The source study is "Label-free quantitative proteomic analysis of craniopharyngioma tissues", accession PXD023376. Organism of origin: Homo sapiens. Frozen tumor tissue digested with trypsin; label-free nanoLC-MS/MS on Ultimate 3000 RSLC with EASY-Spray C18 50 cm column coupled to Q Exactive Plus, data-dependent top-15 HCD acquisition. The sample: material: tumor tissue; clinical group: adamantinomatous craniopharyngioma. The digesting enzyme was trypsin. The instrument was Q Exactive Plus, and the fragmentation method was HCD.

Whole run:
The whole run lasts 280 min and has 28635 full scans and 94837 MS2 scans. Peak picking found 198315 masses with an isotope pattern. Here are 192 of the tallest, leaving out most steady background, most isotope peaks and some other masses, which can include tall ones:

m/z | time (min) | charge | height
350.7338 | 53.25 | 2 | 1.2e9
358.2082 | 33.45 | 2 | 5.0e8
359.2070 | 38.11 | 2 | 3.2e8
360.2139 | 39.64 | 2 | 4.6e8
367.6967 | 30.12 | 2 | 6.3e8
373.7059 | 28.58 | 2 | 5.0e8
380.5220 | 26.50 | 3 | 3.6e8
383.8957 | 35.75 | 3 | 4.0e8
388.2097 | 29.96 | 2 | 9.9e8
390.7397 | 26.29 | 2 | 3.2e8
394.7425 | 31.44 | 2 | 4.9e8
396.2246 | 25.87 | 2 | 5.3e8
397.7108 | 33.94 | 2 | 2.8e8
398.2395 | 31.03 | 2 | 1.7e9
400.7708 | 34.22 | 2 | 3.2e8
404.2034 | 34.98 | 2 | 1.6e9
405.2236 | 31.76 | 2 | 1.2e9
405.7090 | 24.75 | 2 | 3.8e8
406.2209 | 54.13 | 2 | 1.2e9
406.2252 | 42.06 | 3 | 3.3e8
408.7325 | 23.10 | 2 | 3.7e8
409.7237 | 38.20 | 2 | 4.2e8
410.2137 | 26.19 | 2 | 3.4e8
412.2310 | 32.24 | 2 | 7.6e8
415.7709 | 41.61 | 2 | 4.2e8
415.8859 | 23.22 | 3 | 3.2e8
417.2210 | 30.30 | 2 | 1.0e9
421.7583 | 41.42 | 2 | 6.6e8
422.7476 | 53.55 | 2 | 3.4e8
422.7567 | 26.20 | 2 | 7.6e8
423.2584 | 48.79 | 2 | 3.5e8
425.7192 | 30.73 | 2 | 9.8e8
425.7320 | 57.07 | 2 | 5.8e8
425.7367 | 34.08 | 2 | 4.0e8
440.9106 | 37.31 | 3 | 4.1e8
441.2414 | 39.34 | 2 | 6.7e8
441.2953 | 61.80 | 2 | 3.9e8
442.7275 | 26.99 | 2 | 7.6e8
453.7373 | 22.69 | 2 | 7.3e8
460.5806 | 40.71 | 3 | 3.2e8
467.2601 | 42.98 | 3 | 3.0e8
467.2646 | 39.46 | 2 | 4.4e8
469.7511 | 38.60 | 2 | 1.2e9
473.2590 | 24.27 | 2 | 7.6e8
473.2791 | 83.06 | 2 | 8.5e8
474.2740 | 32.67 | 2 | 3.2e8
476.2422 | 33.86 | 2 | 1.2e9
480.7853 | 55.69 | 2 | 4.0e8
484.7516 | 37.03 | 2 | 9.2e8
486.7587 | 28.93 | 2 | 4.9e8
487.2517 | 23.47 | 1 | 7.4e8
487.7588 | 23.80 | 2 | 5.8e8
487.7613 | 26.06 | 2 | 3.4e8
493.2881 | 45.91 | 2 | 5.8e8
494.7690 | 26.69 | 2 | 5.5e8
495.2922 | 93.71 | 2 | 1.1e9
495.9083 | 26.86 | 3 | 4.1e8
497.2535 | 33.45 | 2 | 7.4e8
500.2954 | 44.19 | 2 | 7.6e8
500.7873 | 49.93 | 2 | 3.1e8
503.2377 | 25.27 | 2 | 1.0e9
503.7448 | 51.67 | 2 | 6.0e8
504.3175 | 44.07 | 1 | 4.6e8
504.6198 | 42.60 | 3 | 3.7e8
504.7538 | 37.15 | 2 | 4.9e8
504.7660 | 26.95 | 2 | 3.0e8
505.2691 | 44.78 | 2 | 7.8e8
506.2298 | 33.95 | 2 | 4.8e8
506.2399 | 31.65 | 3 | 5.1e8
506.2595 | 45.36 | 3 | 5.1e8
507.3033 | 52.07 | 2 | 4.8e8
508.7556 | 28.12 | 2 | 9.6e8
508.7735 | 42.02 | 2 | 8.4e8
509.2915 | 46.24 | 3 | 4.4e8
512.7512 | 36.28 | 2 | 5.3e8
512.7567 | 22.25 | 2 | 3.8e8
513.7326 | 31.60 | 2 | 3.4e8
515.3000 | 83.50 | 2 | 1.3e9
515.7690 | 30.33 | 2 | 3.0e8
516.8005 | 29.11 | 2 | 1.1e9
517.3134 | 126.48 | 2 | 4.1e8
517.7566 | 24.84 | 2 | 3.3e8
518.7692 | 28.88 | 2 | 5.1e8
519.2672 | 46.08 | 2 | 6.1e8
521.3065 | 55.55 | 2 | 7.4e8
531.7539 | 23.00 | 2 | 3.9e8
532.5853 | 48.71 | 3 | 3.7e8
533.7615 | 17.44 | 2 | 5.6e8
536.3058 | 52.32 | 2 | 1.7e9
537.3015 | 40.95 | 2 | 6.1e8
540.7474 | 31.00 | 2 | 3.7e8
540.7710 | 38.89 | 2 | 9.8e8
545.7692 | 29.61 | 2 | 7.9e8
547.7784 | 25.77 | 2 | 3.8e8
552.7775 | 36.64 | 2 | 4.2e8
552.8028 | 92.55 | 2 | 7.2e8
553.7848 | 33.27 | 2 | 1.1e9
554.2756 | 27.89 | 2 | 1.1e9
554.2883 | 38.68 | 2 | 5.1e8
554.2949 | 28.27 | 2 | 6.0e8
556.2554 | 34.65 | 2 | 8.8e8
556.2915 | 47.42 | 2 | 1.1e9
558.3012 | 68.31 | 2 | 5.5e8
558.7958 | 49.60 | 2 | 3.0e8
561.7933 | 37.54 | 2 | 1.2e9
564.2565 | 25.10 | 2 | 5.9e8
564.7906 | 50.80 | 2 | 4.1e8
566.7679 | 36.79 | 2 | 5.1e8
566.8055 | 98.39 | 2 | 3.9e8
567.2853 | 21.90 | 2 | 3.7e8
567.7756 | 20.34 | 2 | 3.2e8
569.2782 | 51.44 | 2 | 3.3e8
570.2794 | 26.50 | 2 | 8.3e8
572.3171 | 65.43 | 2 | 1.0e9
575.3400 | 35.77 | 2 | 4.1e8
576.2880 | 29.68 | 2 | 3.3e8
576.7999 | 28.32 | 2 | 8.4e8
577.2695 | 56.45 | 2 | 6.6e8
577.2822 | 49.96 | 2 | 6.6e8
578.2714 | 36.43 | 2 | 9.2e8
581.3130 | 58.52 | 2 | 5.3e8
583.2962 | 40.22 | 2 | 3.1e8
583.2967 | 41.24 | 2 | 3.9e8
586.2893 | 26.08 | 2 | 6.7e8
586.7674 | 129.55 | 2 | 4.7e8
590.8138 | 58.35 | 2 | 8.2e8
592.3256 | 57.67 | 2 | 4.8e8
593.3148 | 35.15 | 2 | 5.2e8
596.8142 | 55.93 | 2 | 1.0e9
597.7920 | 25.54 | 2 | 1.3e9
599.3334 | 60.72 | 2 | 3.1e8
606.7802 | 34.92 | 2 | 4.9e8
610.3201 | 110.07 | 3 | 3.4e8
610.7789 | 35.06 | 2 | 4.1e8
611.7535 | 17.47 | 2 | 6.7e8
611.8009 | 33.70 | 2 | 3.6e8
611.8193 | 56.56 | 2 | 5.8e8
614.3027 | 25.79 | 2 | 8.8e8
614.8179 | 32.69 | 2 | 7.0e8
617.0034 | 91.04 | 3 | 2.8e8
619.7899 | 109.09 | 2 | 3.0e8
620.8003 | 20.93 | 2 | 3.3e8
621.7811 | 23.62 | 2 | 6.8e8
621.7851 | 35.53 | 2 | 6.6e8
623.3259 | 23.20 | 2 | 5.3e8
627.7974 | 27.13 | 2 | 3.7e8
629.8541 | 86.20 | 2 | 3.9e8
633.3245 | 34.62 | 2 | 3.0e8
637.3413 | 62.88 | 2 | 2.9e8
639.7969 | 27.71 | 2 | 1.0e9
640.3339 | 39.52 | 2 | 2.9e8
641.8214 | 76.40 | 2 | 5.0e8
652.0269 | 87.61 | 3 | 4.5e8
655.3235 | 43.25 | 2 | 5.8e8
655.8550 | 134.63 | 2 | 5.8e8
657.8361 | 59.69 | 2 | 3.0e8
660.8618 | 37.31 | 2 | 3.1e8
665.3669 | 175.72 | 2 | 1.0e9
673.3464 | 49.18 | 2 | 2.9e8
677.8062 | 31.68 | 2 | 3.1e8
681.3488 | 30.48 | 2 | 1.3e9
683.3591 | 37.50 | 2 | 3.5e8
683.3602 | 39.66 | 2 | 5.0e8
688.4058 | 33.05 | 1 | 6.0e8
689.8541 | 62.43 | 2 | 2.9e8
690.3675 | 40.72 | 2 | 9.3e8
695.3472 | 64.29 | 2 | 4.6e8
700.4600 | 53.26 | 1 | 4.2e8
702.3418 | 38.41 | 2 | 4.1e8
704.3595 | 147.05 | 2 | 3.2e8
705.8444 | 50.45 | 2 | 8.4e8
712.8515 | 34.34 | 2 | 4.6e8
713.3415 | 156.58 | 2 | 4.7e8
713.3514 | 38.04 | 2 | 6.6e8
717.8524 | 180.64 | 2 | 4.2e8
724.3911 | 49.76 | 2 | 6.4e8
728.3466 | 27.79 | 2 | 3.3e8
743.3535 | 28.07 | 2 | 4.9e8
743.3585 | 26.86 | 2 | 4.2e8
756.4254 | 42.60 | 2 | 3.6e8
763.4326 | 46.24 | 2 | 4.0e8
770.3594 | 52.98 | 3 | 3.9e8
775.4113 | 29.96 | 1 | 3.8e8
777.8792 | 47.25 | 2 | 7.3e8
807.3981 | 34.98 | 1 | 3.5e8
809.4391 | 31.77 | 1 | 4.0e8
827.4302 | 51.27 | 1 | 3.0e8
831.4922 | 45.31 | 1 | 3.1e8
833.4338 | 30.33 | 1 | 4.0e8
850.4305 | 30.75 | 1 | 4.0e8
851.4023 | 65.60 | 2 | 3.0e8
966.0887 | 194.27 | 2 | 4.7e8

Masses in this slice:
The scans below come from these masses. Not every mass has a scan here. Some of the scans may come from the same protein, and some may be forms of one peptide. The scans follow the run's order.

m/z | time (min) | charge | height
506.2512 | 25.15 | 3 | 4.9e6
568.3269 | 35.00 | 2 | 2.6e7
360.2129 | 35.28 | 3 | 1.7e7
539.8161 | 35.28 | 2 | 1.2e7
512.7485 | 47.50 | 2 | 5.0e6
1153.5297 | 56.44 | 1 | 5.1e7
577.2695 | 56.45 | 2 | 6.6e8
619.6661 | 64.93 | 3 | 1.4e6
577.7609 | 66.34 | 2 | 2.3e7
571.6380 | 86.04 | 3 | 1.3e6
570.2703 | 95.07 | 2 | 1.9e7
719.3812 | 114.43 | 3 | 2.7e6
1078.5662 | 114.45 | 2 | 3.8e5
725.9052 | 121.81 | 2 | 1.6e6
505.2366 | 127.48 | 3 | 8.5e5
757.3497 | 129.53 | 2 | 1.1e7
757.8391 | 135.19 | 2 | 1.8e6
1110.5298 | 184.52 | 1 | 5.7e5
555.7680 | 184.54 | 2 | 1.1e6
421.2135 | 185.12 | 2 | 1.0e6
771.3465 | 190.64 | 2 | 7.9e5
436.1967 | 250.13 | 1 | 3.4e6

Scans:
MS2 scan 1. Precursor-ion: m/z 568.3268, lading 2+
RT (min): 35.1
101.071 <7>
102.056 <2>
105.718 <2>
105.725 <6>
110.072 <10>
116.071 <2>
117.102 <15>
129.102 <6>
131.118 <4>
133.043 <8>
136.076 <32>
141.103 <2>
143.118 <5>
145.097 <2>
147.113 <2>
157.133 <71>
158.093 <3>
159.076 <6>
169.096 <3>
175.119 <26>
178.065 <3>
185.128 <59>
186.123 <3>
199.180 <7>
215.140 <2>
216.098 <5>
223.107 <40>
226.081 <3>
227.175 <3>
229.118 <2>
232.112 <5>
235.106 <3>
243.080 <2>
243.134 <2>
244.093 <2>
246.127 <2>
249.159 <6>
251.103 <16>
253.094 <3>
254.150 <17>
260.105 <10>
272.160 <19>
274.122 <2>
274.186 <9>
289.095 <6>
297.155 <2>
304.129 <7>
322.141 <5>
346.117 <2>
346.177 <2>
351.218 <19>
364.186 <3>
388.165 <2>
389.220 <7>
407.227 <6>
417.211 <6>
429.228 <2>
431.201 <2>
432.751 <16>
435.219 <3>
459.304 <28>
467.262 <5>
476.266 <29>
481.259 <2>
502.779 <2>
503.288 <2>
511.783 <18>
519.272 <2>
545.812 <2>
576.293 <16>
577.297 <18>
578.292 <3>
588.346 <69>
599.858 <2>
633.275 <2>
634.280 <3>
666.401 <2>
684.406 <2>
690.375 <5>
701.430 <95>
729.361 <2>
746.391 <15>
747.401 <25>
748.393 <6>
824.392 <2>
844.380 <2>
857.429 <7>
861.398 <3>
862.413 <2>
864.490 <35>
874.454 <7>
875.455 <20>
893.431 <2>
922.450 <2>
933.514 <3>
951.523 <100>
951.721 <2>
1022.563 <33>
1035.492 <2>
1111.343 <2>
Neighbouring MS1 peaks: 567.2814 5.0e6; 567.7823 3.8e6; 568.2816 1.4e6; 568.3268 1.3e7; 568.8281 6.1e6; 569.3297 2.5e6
Peptide call: LASYLEK(+57.02)VR
Confidence: likely, 75%
Annotated peaks:
mz,ion
951.523,y7
701.430,y5
157.133,a2
588.346,y4
185.128,b2
223.107,internal SY-CO
864.490,y6
1022.563,y8
136.076,Imm-Y
476.266,y7++
459.304,y3
175.119,y1
351.218,y5++
272.160,b3
511.783,y8++
254.150,b3-H2O
251.103,internal SY
432.751,y6++
274.186,y2
304.129,internal ASY-H2O
159.076,internal AS
407.227,a4
417.211,b4-H2O
467.262,y7-H2O++
322.141,internal ASY
933.514,y7-H2O
158.093,y1-NH3
364.186,internal SYL
435.219,b4
502.779,y8-H2O++
102.056,Imm-E
684.406,y5-NH3
346.177,internal SYL-H2O
243.134,internal LE
215.140,internal LE-CO

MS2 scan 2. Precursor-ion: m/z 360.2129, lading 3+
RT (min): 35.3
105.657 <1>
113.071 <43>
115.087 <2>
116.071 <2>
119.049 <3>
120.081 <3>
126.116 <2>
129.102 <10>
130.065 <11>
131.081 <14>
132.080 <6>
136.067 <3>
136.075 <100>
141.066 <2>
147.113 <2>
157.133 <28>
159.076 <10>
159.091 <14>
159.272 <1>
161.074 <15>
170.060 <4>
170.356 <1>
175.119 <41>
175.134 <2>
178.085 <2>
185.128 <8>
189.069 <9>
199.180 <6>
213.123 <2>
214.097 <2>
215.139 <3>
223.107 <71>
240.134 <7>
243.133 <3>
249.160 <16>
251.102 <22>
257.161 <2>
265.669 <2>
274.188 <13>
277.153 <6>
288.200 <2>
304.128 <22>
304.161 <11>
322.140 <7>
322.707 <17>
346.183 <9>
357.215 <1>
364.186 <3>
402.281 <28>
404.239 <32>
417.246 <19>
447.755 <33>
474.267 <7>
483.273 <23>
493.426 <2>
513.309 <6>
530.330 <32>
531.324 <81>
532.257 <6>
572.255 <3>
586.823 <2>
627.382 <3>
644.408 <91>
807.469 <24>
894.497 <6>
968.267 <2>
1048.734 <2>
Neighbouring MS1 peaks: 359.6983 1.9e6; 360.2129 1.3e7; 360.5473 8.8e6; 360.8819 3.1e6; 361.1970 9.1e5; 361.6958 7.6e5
Peptide call: LASYLEKVR
Confidence: near certain, 99%
Annotated peaks:
mz,ion
136.075,Imm-Y
644.408,y5
531.324,y4
223.107,internal SY-CO
175.119,y1
447.755,y7++
404.239,y6++
157.133,a2
402.281,y3
807.469,y6
483.273,y8++
251.102,internal SY
304.128,internal ASY-H2O
322.707,y5++
249.160,internal YL-CO
131.081,internal AS-CO
274.188,y2
159.076,internal AS
185.128,b2
474.267,y8-H2O++
322.140,internal ASY
894.497,y7
513.309,y4-H2O
277.153,internal YL
627.382,y5-NH3
215.139,internal LE-CO
243.133,internal LE
364.186,internal SYL
257.161,y2-NH3
141.066,internal AS-H2O
357.215,internal EKV

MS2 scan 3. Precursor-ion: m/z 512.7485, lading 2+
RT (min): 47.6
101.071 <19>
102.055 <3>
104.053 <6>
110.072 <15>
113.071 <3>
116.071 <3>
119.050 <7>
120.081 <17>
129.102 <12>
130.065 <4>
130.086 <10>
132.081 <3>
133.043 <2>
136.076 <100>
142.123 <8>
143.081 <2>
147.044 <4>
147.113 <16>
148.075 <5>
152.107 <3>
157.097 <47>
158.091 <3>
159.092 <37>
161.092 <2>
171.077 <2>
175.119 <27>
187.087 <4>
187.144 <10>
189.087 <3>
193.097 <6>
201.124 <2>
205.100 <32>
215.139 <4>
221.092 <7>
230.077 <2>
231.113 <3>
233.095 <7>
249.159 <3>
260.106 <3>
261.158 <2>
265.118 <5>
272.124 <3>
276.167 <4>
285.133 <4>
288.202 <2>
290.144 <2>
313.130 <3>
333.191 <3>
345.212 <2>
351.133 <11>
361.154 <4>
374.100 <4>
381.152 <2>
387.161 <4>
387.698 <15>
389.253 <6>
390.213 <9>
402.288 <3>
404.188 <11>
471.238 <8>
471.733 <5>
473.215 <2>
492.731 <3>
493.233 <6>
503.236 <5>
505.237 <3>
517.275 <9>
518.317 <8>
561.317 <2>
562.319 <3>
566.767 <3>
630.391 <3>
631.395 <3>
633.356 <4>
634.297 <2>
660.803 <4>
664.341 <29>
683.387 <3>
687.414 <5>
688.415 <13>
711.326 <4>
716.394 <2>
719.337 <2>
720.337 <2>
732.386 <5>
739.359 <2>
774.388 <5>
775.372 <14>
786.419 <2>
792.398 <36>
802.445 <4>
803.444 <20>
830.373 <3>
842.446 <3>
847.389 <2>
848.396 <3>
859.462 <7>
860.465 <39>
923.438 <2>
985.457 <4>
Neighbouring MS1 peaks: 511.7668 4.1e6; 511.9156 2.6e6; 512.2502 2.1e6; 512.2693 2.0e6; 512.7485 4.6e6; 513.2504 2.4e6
Peptide call: TMQFLNDR
Confidence: near certain, 99%
Annotated peaks:
mz,ion
792.398,y6
205.100,a2
664.341,y5
175.119,y1
101.071,Imm-Q
120.081,Imm-F
387.698,y6-H2O++
775.372,y6-NH3
404.188,y3
517.275,y4
233.095,b2
104.053,Imm-M
774.388,y6-H2O
361.154,b3
387.161,y3-NH3
158.091,y1-NH3
923.438,y7
290.144,y2

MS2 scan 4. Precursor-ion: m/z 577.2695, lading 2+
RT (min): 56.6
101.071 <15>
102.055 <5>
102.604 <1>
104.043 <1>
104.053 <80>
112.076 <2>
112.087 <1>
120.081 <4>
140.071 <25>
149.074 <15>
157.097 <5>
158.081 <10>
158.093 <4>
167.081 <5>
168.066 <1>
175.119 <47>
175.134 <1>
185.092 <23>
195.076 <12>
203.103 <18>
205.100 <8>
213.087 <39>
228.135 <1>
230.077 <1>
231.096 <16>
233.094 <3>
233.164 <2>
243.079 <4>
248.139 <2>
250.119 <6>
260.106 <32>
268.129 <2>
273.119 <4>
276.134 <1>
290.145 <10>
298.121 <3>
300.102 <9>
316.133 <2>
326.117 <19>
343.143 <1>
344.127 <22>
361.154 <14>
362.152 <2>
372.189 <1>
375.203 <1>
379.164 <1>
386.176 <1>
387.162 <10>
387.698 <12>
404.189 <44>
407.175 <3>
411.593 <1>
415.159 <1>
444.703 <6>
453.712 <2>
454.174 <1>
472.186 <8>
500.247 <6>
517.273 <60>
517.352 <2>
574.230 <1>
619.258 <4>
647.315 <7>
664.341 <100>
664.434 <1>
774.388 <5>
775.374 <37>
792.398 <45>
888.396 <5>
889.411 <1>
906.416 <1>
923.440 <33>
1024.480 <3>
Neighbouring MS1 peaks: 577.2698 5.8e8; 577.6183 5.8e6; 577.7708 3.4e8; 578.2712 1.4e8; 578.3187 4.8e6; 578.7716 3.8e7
Compared with scan 3, the neutral mass is about 129.04 Da heavier. Recurring here: scan 3's y1, y2, y3, y4, y5, y6 and y7.
Peptide call: ETMQFLNDR
Confidence: near certain, 99%
Annotated peaks:
mz,ion
664.341,y5
104.053,Imm-M
517.273,y4
175.119,y1
792.398,y6
404.189,y3
213.087,b2-H2O
775.374,y6-NH3
923.440,y7
260.106,internal MQ
344.127,b3-H2O
203.103,a2
231.096,b2
101.071,Imm-Q
361.154,internal TMQ
387.698,y6-H2O++
387.162,y3-NH3
290.145,y2
472.186,b4-H2O
205.100,internal TM-CO
647.315,y5-NH3
500.247,y4-NH3
102.055,a1
774.388,y6-H2O
120.081,Imm-F
273.119,y2-NH3
158.093,y1-NH3
619.258,b5-H2O
233.094,internal TM
407.175,internal MQF
1024.480,y8
453.712,y7-NH3++
248.139,internal QF-CO
906.416,y7-NH3
112.087,Imm-R-NH3
375.203,internal FLN
228.135,internal LN
276.134,internal QF
230.077,internal ND
386.176,y3-H2O
343.143,internal TMQ-H2O

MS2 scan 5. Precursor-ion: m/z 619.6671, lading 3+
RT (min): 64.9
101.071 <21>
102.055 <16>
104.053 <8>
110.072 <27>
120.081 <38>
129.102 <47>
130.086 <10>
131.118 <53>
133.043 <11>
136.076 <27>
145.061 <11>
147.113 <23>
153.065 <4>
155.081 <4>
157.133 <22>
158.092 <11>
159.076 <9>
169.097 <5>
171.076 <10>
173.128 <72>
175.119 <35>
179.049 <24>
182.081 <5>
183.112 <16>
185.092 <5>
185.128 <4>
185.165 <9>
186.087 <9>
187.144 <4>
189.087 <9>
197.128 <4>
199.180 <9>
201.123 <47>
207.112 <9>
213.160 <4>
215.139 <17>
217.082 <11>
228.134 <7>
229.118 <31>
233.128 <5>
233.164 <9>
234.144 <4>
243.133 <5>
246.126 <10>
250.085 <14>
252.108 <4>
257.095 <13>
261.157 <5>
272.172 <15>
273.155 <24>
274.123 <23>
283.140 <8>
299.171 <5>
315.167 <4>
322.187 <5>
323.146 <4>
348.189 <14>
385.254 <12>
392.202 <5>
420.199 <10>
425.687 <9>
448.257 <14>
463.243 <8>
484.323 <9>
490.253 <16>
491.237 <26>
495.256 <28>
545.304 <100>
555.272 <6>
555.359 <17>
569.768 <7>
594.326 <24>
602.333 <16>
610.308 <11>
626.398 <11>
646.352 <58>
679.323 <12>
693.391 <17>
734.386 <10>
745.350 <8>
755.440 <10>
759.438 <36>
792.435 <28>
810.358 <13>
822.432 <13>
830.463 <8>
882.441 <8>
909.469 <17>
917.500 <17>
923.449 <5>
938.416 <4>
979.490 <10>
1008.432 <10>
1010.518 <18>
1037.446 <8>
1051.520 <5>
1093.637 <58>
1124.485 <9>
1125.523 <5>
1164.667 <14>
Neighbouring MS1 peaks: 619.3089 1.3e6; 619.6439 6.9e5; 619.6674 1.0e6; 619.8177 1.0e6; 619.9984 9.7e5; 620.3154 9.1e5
Peptide call: LC(+57.02)PANHAPLQEAAVIPR
Confidence: near certain, 99%
Annotated peaks:
mz,ion
1093.637,y10
175.119,y1
792.435,y15++
110.072,Imm-H
274.123,b2
101.071,Imm-Q
555.359,y5
102.055,Imm-E
272.172,y2
1164.667,y11
385.254,y3
133.043,Imm-C(cam)
158.092,y1-NH3
626.398,y6
246.126,a2
755.440,y7
484.323,y4

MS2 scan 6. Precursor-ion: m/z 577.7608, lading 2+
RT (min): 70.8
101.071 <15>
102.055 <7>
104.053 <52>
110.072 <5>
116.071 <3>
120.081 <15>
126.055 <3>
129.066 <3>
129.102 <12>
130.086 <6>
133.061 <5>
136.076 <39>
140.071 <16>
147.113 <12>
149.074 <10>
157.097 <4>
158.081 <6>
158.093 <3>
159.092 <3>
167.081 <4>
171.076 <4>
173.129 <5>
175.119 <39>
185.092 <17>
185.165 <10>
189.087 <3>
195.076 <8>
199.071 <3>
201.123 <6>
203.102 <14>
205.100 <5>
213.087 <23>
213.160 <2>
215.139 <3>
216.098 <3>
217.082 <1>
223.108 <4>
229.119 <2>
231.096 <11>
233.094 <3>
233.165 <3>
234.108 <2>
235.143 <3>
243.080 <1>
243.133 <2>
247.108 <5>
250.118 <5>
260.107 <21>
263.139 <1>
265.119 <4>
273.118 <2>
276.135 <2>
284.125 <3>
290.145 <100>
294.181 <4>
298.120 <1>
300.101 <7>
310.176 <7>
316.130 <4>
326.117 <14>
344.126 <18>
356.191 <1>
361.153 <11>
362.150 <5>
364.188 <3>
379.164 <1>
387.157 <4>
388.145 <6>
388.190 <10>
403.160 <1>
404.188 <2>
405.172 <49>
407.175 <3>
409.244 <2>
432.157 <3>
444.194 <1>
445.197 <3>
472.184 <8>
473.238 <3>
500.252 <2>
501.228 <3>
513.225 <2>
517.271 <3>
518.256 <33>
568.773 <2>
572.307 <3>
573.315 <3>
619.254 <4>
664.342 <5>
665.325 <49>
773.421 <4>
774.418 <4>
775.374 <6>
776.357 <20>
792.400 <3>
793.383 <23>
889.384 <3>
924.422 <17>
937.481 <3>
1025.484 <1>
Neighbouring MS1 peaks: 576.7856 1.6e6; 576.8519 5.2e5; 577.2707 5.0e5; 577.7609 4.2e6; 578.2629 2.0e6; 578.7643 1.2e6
Against scan 4, this peptide measures about 0.98 Da heavier. Shared peaks include scan 4's b2, y1 and y2. Shifted by that mass: that scan's y3 to 405.172, y4 to 518.256, y5 to 665.325, y6 to 793.383, y7 to 924.422.
Peptide call: ETMQFLN(+0.98)DR
Confidence: near certain, 99%
Annotated peaks:
mz,ion
290.145,y2
104.053,Imm-M
665.325,y5
405.172,y3
175.119,y1
518.256,y4
213.087,b2-H2O
793.383,y6
260.107,internal MQ
776.357,y6-NH3
344.126,b3-H2O
924.422,y7
101.071,Imm-Q
120.081,Imm-F
203.102,a2
361.153,internal TMQ
231.096,b2
388.190,y6-H2O++
472.184,b4-H2O
102.055,a1
201.123,internal LN(+0.98)-CO
388.145,y3-NH3
775.374,y6-H2O
205.100,internal TM-CO
619.254,b5-H2O
233.094,internal TM
407.175,internal MQF
158.093,y1-NH3
501.228,y4-NH3
276.135,internal QF
229.119,internal LN(+0.98)
273.118,y2-NH3

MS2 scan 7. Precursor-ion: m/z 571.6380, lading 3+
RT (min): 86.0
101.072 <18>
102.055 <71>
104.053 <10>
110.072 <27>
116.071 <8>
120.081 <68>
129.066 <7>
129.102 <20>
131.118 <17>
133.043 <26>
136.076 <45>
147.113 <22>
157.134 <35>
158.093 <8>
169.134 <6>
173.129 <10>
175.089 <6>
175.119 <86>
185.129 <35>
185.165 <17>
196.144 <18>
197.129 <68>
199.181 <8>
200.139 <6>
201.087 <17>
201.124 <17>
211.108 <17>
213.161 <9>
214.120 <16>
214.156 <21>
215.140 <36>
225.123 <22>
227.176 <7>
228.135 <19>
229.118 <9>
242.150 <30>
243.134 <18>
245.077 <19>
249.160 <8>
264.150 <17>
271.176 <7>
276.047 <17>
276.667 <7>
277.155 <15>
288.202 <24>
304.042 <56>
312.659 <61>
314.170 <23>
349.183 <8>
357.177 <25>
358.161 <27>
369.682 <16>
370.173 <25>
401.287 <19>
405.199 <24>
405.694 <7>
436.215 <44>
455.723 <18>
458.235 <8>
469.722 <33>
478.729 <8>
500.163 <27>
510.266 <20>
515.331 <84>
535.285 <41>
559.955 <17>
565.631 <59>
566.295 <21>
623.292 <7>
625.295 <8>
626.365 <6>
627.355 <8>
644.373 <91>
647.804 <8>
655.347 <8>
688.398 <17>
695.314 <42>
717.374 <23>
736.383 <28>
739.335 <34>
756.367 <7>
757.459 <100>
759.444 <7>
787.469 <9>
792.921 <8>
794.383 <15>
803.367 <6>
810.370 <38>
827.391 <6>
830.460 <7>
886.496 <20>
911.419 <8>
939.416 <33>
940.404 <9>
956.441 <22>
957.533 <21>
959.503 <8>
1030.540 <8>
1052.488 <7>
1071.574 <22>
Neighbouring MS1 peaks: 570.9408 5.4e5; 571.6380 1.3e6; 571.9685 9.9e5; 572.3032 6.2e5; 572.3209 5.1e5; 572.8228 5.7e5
Peptide call: QLERDNAELENLIR
Confidence: near certain, 99%
Annotated peaks:
mz,ion
757.459,y6
644.373,y5
175.119,y1
515.331,y4
102.055,Imm-E
312.659,b5-H2O++
565.631,parent-H2O+++
810.370,b7-NH3
215.140,internal LE-CO
739.335,b6-NH3
469.722,b8-H2O++
939.416,b8-NH3
242.150,b2
736.383,y12++
370.173,b6-NH3++
357.177,internal LEN
288.202,y2
405.199,b7-H2O++
314.170,y5-NH3++
225.123,b2-NH3
956.441,b8
1071.574,y9
957.533,y8
214.156,a2
886.496,y7
510.266,b4-NH3
228.135,internal NL
401.287,y3
243.134,internal LE
101.072,a1
201.087,internal AE
264.150,b4++
369.682,b6-H2O++
478.729,b8++
158.093,y1-NH3
627.355,y5-NH3
625.295,b5-NH3
792.921,y13++
647.804,b11-H2O++
199.181,internal LI-CO
1052.488,b9-NH3
756.367,b6
405.694,b7-NH3++
227.176,internal LI
271.176,y2-NH3
200.139,internal NL-CO
626.365,y5-H2O
827.391,b7

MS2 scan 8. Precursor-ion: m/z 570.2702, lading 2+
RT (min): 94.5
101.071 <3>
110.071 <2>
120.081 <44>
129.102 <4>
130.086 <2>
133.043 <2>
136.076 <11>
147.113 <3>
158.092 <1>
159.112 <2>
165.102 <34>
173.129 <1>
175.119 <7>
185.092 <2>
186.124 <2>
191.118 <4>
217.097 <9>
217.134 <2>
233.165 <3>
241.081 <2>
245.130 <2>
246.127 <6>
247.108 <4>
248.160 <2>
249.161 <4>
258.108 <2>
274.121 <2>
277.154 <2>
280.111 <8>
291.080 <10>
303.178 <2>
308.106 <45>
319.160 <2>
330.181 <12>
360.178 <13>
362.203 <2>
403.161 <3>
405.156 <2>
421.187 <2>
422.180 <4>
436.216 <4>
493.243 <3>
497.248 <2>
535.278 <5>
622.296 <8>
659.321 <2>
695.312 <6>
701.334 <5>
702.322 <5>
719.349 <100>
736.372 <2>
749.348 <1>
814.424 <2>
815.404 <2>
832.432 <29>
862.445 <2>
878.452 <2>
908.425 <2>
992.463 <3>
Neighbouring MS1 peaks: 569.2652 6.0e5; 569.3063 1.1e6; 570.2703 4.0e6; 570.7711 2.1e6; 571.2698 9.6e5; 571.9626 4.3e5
Peptide call: FC(+57.02)LPSLSC(+57.02)R
Confidence: near certain, 99%
Annotated peaks:
mz,ion
719.349,y6
308.106,b2
120.081,Imm-F
832.432,y7
360.178,y6++
622.296,y5
280.111,a2
175.119,y1
246.127,internal C(+57.02)L-CO
701.334,y6-H2O
702.322,y6-NH3
422.180,y3
992.463,y8
133.043,Imm-C(cam)
274.121,internal C(+57.02)L
421.187,b3
185.092,internal PS
405.156,y3-NH3
815.404,y7-NH3
814.424,y7-H2O
158.092,y1-NH3

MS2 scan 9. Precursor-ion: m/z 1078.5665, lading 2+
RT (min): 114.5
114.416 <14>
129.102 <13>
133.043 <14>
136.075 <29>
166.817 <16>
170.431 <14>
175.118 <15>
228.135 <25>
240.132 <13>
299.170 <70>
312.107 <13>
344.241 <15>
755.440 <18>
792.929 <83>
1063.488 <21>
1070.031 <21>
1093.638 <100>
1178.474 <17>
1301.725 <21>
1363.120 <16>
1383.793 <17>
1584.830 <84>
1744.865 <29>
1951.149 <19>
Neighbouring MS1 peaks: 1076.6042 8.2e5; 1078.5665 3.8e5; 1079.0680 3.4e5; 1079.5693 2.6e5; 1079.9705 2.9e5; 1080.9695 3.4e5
Compared with scan 5, this peptide measures about 299.14 Da heavier. Recurring here: scan 5's y1, y7 and y10.
Peptide call: NLALC(+57.02)PAN(+0.98)HAPLQEAAVIPR
Confidence: very likely, 85%
Annotated peaks:
mz,ion
1093.638,y10
1584.830,y15
792.929,y15++
299.170,b3
1744.865,y16
228.135,b2
1301.725,y12
1063.488,b10
755.440,y7
175.118,y1
133.043,Imm-C(cam)

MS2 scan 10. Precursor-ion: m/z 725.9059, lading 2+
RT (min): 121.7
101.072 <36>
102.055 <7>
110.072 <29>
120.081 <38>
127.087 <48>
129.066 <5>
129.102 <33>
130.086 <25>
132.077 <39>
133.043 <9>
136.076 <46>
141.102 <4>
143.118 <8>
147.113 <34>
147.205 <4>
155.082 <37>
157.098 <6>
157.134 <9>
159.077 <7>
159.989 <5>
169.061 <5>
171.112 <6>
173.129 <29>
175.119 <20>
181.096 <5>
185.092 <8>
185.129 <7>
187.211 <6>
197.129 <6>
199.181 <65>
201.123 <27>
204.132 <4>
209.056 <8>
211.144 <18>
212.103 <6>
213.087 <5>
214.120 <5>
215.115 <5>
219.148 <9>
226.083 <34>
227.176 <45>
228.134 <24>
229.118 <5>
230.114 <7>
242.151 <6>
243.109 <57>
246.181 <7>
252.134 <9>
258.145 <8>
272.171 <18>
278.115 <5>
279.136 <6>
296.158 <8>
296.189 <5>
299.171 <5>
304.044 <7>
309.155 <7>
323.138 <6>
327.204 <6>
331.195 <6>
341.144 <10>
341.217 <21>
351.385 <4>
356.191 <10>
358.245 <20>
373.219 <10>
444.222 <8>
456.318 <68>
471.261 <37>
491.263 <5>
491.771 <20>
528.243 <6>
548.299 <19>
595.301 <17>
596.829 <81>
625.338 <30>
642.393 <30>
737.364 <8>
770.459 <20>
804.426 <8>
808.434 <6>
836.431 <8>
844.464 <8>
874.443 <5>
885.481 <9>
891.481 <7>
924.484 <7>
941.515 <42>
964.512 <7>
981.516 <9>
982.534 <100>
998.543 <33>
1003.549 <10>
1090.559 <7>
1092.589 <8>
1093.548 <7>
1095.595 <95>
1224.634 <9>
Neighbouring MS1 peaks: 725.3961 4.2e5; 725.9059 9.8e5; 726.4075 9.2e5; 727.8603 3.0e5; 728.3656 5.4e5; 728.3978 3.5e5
Peptide call: LLNQPN(+0.98)QWPLVK
Confidence: near certain, 98%
Annotated peaks:
mz,ion
982.534,y8
456.318,y4
199.181,a2
227.176,b2
101.072,Imm-Q
147.113,y1
129.102,y1-H2O
642.393,y5
130.086,y1-NH3
341.217,b3
770.459,y6
491.771,y8++
356.191,internal LNQ
341.144,internal QPN(+0.98)
885.481,y7
1224.634,y10
737.364,internal PN(+0.98)QWPL
246.181,y2

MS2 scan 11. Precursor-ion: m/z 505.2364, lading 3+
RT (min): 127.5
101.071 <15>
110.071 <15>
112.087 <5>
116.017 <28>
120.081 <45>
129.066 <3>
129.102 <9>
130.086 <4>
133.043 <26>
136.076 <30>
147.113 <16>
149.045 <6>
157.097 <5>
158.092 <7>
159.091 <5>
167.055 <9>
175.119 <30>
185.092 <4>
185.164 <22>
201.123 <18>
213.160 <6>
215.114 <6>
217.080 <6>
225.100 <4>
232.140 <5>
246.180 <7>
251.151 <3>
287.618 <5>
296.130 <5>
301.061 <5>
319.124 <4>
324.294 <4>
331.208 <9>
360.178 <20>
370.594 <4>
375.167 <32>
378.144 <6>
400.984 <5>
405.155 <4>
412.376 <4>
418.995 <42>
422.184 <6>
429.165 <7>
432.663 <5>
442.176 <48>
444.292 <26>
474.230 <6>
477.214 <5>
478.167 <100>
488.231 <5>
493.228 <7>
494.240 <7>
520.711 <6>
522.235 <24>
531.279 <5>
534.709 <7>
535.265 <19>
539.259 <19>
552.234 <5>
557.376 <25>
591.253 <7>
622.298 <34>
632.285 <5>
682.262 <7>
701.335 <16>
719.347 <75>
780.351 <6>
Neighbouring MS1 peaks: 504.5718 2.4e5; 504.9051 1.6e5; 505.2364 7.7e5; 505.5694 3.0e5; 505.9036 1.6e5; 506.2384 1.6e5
Relative to scan 8, the neutral mass is about 374.16 Da heavier. The peaks in common include that scan's y1, y3, y5, y6 and y6++. Moved by the same mass: that scan's b2 to 682.262 (b5 here).
Peptide call: PYNFC(+57.02)LPSLSC(+57.02)R
Confidence: near certain, 99%
Annotated peaks:
mz,ion
719.347,y6
120.081,Imm-F
622.298,y5
375.167,b3
136.076,Imm-Y
175.119,y1
133.043,Imm-C(cam)
522.235,b4
360.178,y6++
535.265,y4
701.335,y6-H2O
682.262,b5
494.240,a4
158.092,y1-NH3
422.184,y3
112.087,Imm-R-NH3
405.155,y3-NH3

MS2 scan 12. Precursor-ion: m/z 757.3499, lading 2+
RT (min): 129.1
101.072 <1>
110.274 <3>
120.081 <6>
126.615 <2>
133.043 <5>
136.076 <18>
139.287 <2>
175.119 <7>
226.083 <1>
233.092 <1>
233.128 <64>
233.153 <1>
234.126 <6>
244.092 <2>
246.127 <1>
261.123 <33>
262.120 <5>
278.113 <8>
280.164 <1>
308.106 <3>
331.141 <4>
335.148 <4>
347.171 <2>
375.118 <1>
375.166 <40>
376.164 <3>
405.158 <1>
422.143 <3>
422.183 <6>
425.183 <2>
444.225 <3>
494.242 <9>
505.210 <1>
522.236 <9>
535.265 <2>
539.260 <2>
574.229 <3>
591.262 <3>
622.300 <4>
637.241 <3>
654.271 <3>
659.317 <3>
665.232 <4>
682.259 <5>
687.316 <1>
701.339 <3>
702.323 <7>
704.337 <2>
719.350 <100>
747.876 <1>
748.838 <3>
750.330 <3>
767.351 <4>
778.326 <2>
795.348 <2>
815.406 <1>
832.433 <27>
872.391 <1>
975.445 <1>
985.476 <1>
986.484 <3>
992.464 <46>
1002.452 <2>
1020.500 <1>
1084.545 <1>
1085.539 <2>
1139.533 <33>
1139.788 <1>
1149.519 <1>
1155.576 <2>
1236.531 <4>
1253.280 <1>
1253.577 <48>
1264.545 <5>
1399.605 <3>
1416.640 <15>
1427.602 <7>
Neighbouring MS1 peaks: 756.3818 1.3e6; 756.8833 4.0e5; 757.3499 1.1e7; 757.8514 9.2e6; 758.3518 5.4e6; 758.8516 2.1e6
Same neutral mass as scan 11, in a different charge state, but 2 min later. Shared peaks include that scan's b3, b4, b5, y1, y3, y4, y5 and y6.
Peptide call: PYNFC(+57.02)LPSLSC(+57.02)R
Confidence: near certain, 99%
Annotated peaks:
mz,ion
719.350,y6
233.128,a2
1253.577,y10
992.464,y8
375.166,b3
1139.533,y9
261.123,b2
832.433,y7
136.076,Imm-Y
1416.640,y11
522.236,b4
494.242,a4
278.113,internal YN
175.119,y1
702.323,y6-NH3
422.183,y3
120.081,Imm-F
682.259,b5
133.043,Imm-C(cam)
262.120,internal NF
622.300,y5
767.351,a6
335.148,y2
665.232,b5-NH3
654.271,a5
701.339,y6-H2O
748.838,parent-NH3++
308.106,internal FC(+57.02)
1399.605,y11-NH3
778.326,b6-NH3
347.171,a3
535.265,y4
795.348,b6
425.183,internal YNF
975.445,y8-NH3
815.406,y7-NH3
505.210,b4-NH3
405.158,y3-NH3

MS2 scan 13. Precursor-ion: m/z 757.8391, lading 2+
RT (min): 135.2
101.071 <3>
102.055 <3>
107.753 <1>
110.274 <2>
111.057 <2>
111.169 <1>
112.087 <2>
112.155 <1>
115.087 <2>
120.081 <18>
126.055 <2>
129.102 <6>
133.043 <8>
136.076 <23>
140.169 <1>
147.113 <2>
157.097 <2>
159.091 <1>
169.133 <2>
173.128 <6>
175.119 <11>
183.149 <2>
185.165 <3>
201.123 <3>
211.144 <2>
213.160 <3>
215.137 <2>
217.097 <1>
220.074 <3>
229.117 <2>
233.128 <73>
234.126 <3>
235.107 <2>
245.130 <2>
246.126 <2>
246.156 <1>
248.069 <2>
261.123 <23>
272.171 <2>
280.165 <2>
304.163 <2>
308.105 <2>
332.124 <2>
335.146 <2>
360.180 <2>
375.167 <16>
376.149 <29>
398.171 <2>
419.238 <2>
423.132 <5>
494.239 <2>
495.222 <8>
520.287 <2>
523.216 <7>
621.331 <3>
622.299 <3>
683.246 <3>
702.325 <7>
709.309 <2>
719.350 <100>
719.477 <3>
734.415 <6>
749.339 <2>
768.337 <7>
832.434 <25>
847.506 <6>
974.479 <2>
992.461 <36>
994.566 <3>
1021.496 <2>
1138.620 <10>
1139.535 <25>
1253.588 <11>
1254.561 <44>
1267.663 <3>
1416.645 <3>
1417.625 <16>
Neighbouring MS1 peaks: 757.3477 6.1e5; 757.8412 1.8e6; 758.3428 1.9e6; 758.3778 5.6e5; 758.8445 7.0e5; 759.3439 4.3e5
Against scan 11, the neutral mass is about 0.98 Da heavier. The peaks in common include scan 11's y1, y5, y6 and y6++. Moved by the same mass: scan 11's b3 to 376.149, b4 to 523.216, b5 to 683.246.
Peptide call: PYN(+0.98)FC(+57.02)LPSLSC(+57.02)R
Confidence: near certain, 99%
Annotated peaks:
mz,ion
719.350,y6
233.128,a2
1254.561,y10
992.461,y8
376.149,b3
1139.535,y9
832.434,y7
261.123,b2
136.076,Imm-Y
120.081,Imm-F
1417.625,y11
175.119,y1
133.043,Imm-C(cam)
495.222,a4
523.216,b4
702.325,y6-NH3
173.128,internal SL-CO
423.132,internal N(+0.98)FC(+57.02)
622.299,y5
220.074,internal SC(+57.02)-CO
201.123,internal SL
683.246,b5
248.069,internal SC(+57.02)
211.144,internal LP
308.105,internal FC(+57.02)
360.180,y6++
709.309,y11++
749.339,parent-NH3++
183.149,internal LP-CO
335.146,y2
112.087,Imm-R-NH3

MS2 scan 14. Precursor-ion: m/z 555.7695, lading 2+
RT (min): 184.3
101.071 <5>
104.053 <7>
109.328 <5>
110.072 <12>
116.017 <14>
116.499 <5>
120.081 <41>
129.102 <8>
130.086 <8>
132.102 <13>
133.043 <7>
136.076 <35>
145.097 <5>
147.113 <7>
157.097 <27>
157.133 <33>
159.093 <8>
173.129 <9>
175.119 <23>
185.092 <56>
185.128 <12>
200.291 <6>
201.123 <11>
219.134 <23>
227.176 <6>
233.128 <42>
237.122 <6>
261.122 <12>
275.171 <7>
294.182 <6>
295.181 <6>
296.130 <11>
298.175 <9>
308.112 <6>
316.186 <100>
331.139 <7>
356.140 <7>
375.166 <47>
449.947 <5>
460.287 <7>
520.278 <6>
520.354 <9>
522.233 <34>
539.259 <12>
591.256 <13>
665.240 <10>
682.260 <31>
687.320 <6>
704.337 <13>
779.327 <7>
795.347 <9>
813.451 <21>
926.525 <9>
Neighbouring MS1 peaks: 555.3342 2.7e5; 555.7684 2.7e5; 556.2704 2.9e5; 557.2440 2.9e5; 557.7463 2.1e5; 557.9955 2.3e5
Relative to scan 12, this peptide measures about 403.16 Da lighter. Recurring here: scan 12's b2, b3, b4, b5 and b6. Shifted by that mass: scan 12's y4 to 132.102 (y1 here), y5 to 219.134 (y2 here), y6 to 316.186 (y3 here).
Peptide call: PYNFC(+57.02)LPSL
Confidence: near certain, 99%
Annotated peaks:
mz,ion
316.186,y3
185.092,internal PS
375.166,b3
233.128,a2
120.081,Imm-F
136.076,Imm-Y
522.233,b4
682.260,b5
157.097,internal PS-CO
219.134,y2
132.102,y1
261.122,b2
201.123,y2-H2O
665.240,b5-NH3
298.175,y3-H2O
795.347,b6
133.043,Imm-C(cam)

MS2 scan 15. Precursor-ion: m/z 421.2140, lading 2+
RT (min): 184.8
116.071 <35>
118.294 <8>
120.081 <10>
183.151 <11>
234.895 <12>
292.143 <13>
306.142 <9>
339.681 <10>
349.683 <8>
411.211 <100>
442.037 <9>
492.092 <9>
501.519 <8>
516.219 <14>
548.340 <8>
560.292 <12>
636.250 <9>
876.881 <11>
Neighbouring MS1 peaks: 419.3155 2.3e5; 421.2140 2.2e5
Peptide call: unidentified

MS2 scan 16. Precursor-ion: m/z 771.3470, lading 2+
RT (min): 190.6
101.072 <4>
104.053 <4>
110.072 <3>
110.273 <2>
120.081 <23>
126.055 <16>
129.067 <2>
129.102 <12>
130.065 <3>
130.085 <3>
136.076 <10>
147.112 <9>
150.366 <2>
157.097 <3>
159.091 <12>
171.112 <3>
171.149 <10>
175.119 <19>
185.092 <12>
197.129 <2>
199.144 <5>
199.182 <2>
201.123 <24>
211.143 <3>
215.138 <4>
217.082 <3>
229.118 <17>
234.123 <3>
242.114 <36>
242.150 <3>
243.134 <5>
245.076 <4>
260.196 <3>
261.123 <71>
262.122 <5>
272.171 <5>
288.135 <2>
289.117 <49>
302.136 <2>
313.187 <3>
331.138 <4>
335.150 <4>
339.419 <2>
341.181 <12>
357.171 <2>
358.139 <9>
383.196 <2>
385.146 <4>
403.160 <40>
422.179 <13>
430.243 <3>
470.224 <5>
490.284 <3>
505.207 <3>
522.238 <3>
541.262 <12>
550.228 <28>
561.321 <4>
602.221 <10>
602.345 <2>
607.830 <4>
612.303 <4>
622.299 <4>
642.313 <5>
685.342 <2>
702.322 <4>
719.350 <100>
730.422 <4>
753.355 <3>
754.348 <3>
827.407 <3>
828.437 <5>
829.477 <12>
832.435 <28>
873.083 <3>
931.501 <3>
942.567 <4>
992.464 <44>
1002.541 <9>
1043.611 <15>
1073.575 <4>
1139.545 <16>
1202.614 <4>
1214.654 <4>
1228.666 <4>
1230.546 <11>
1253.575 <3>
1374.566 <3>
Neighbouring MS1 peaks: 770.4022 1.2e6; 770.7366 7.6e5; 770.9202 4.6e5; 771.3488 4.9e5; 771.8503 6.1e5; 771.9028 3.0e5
Compared with scan 11, the neutral mass is about 27.99 Da heavier. Recurring here: scan 11's y1, y3, y5 and y6. Moved by the same mass: that scan's b3 to 403.160, b4 to 550.228.
Peptide call: (+27.99)-PYNFC(+57.02)LPSLSC(+57.02)R
Confidence: very likely, 90%
Annotated peaks:
mz,ion
719.350,y6
261.123,a2
289.117,b2
992.464,y8
403.160,b3
832.435,y7
550.228,b4
201.123,internal SL
120.081,Imm-F
175.119,y1
126.055,b1
422.179,y3
185.092,internal PS
136.076,Imm-Y
622.299,y5
385.146,b3-H2O
335.150,y2
702.322,y6-NH3
157.097,internal PS-CO
1253.575,y10
211.143,internal LP

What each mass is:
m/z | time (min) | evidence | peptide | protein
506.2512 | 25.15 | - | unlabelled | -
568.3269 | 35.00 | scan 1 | LASYLEK(+57.02)VR (uncertain) | KRT33B (or a close relative), if the peptide is right
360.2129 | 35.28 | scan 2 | LASYLEKVR | KRT33B (or a close relative)
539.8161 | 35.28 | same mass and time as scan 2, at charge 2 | LASYLEKVR | KRT33B (or a close relative)
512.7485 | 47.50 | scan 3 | TMQFLNDR | KRT33B (or a close relative)
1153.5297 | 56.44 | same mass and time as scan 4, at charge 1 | ETMQFLNDR | KRT33B (or a close relative)
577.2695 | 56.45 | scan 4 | ETMQFLNDR | KRT33B (or a close relative)
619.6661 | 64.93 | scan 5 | LC(+57.02)PANHAPLQEAAVIPR | JUP
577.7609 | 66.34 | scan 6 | ETMQFLN(+0.98)DR | KRT33B (or a close relative)
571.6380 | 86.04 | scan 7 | QLERDNAELENLIR | KRT33B (or a close relative)
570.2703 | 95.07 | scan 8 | FC(+57.02)LPSLSC(+57.02)R | KRT33B (or a close relative)
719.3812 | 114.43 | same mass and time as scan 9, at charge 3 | NLALC(+57.02)PAN(+0.98)HAPLQEAAVIPR | JUP
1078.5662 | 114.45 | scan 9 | NLALC(+57.02)PAN(+0.98)HAPLQEAAVIPR | JUP
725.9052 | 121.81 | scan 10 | LLNQPN(+0.98)QWPLVK | JUP
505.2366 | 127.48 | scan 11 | PYNFC(+57.02)LPSLSC(+57.02)R | KRT33B (or a close relative)
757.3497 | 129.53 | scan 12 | PYNFC(+57.02)LPSLSC(+57.02)R | KRT33B (or a close relative)
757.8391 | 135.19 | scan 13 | PYN(+0.98)FC(+57.02)LPSLSC(+57.02)R | KRT33B (or a close relative)
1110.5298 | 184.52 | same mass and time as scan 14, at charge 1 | PYNFC(+57.02)LPSL | KRT33B (or a close relative)
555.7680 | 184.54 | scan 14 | PYNFC(+57.02)LPSL | KRT33B (or a close relative)
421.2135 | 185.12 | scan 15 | unlabelled | -
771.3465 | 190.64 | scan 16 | (+27.99)-PYNFC(+57.02)LPSLSC(+57.02)R | KRT33B (or a close relative)
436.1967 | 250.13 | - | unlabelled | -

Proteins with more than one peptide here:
- Scans 2, 3, 4, 6, 7, 8, 11, 12, 13, 14 and 16: 7 peptides of Keratin, type I cuticular Ha3-II (KRT33B, Q14525). These scans cover residues 2-13 and 58-89 of its 404 residues. Each could also come from a close relative. Scan 1 may belong here too.
- Scans 5, 9 and 10: 3 peptides of Junction plakoglobin (JUP, P14923). These scans cover residues 488-499 and 507-526 of its 745 residues.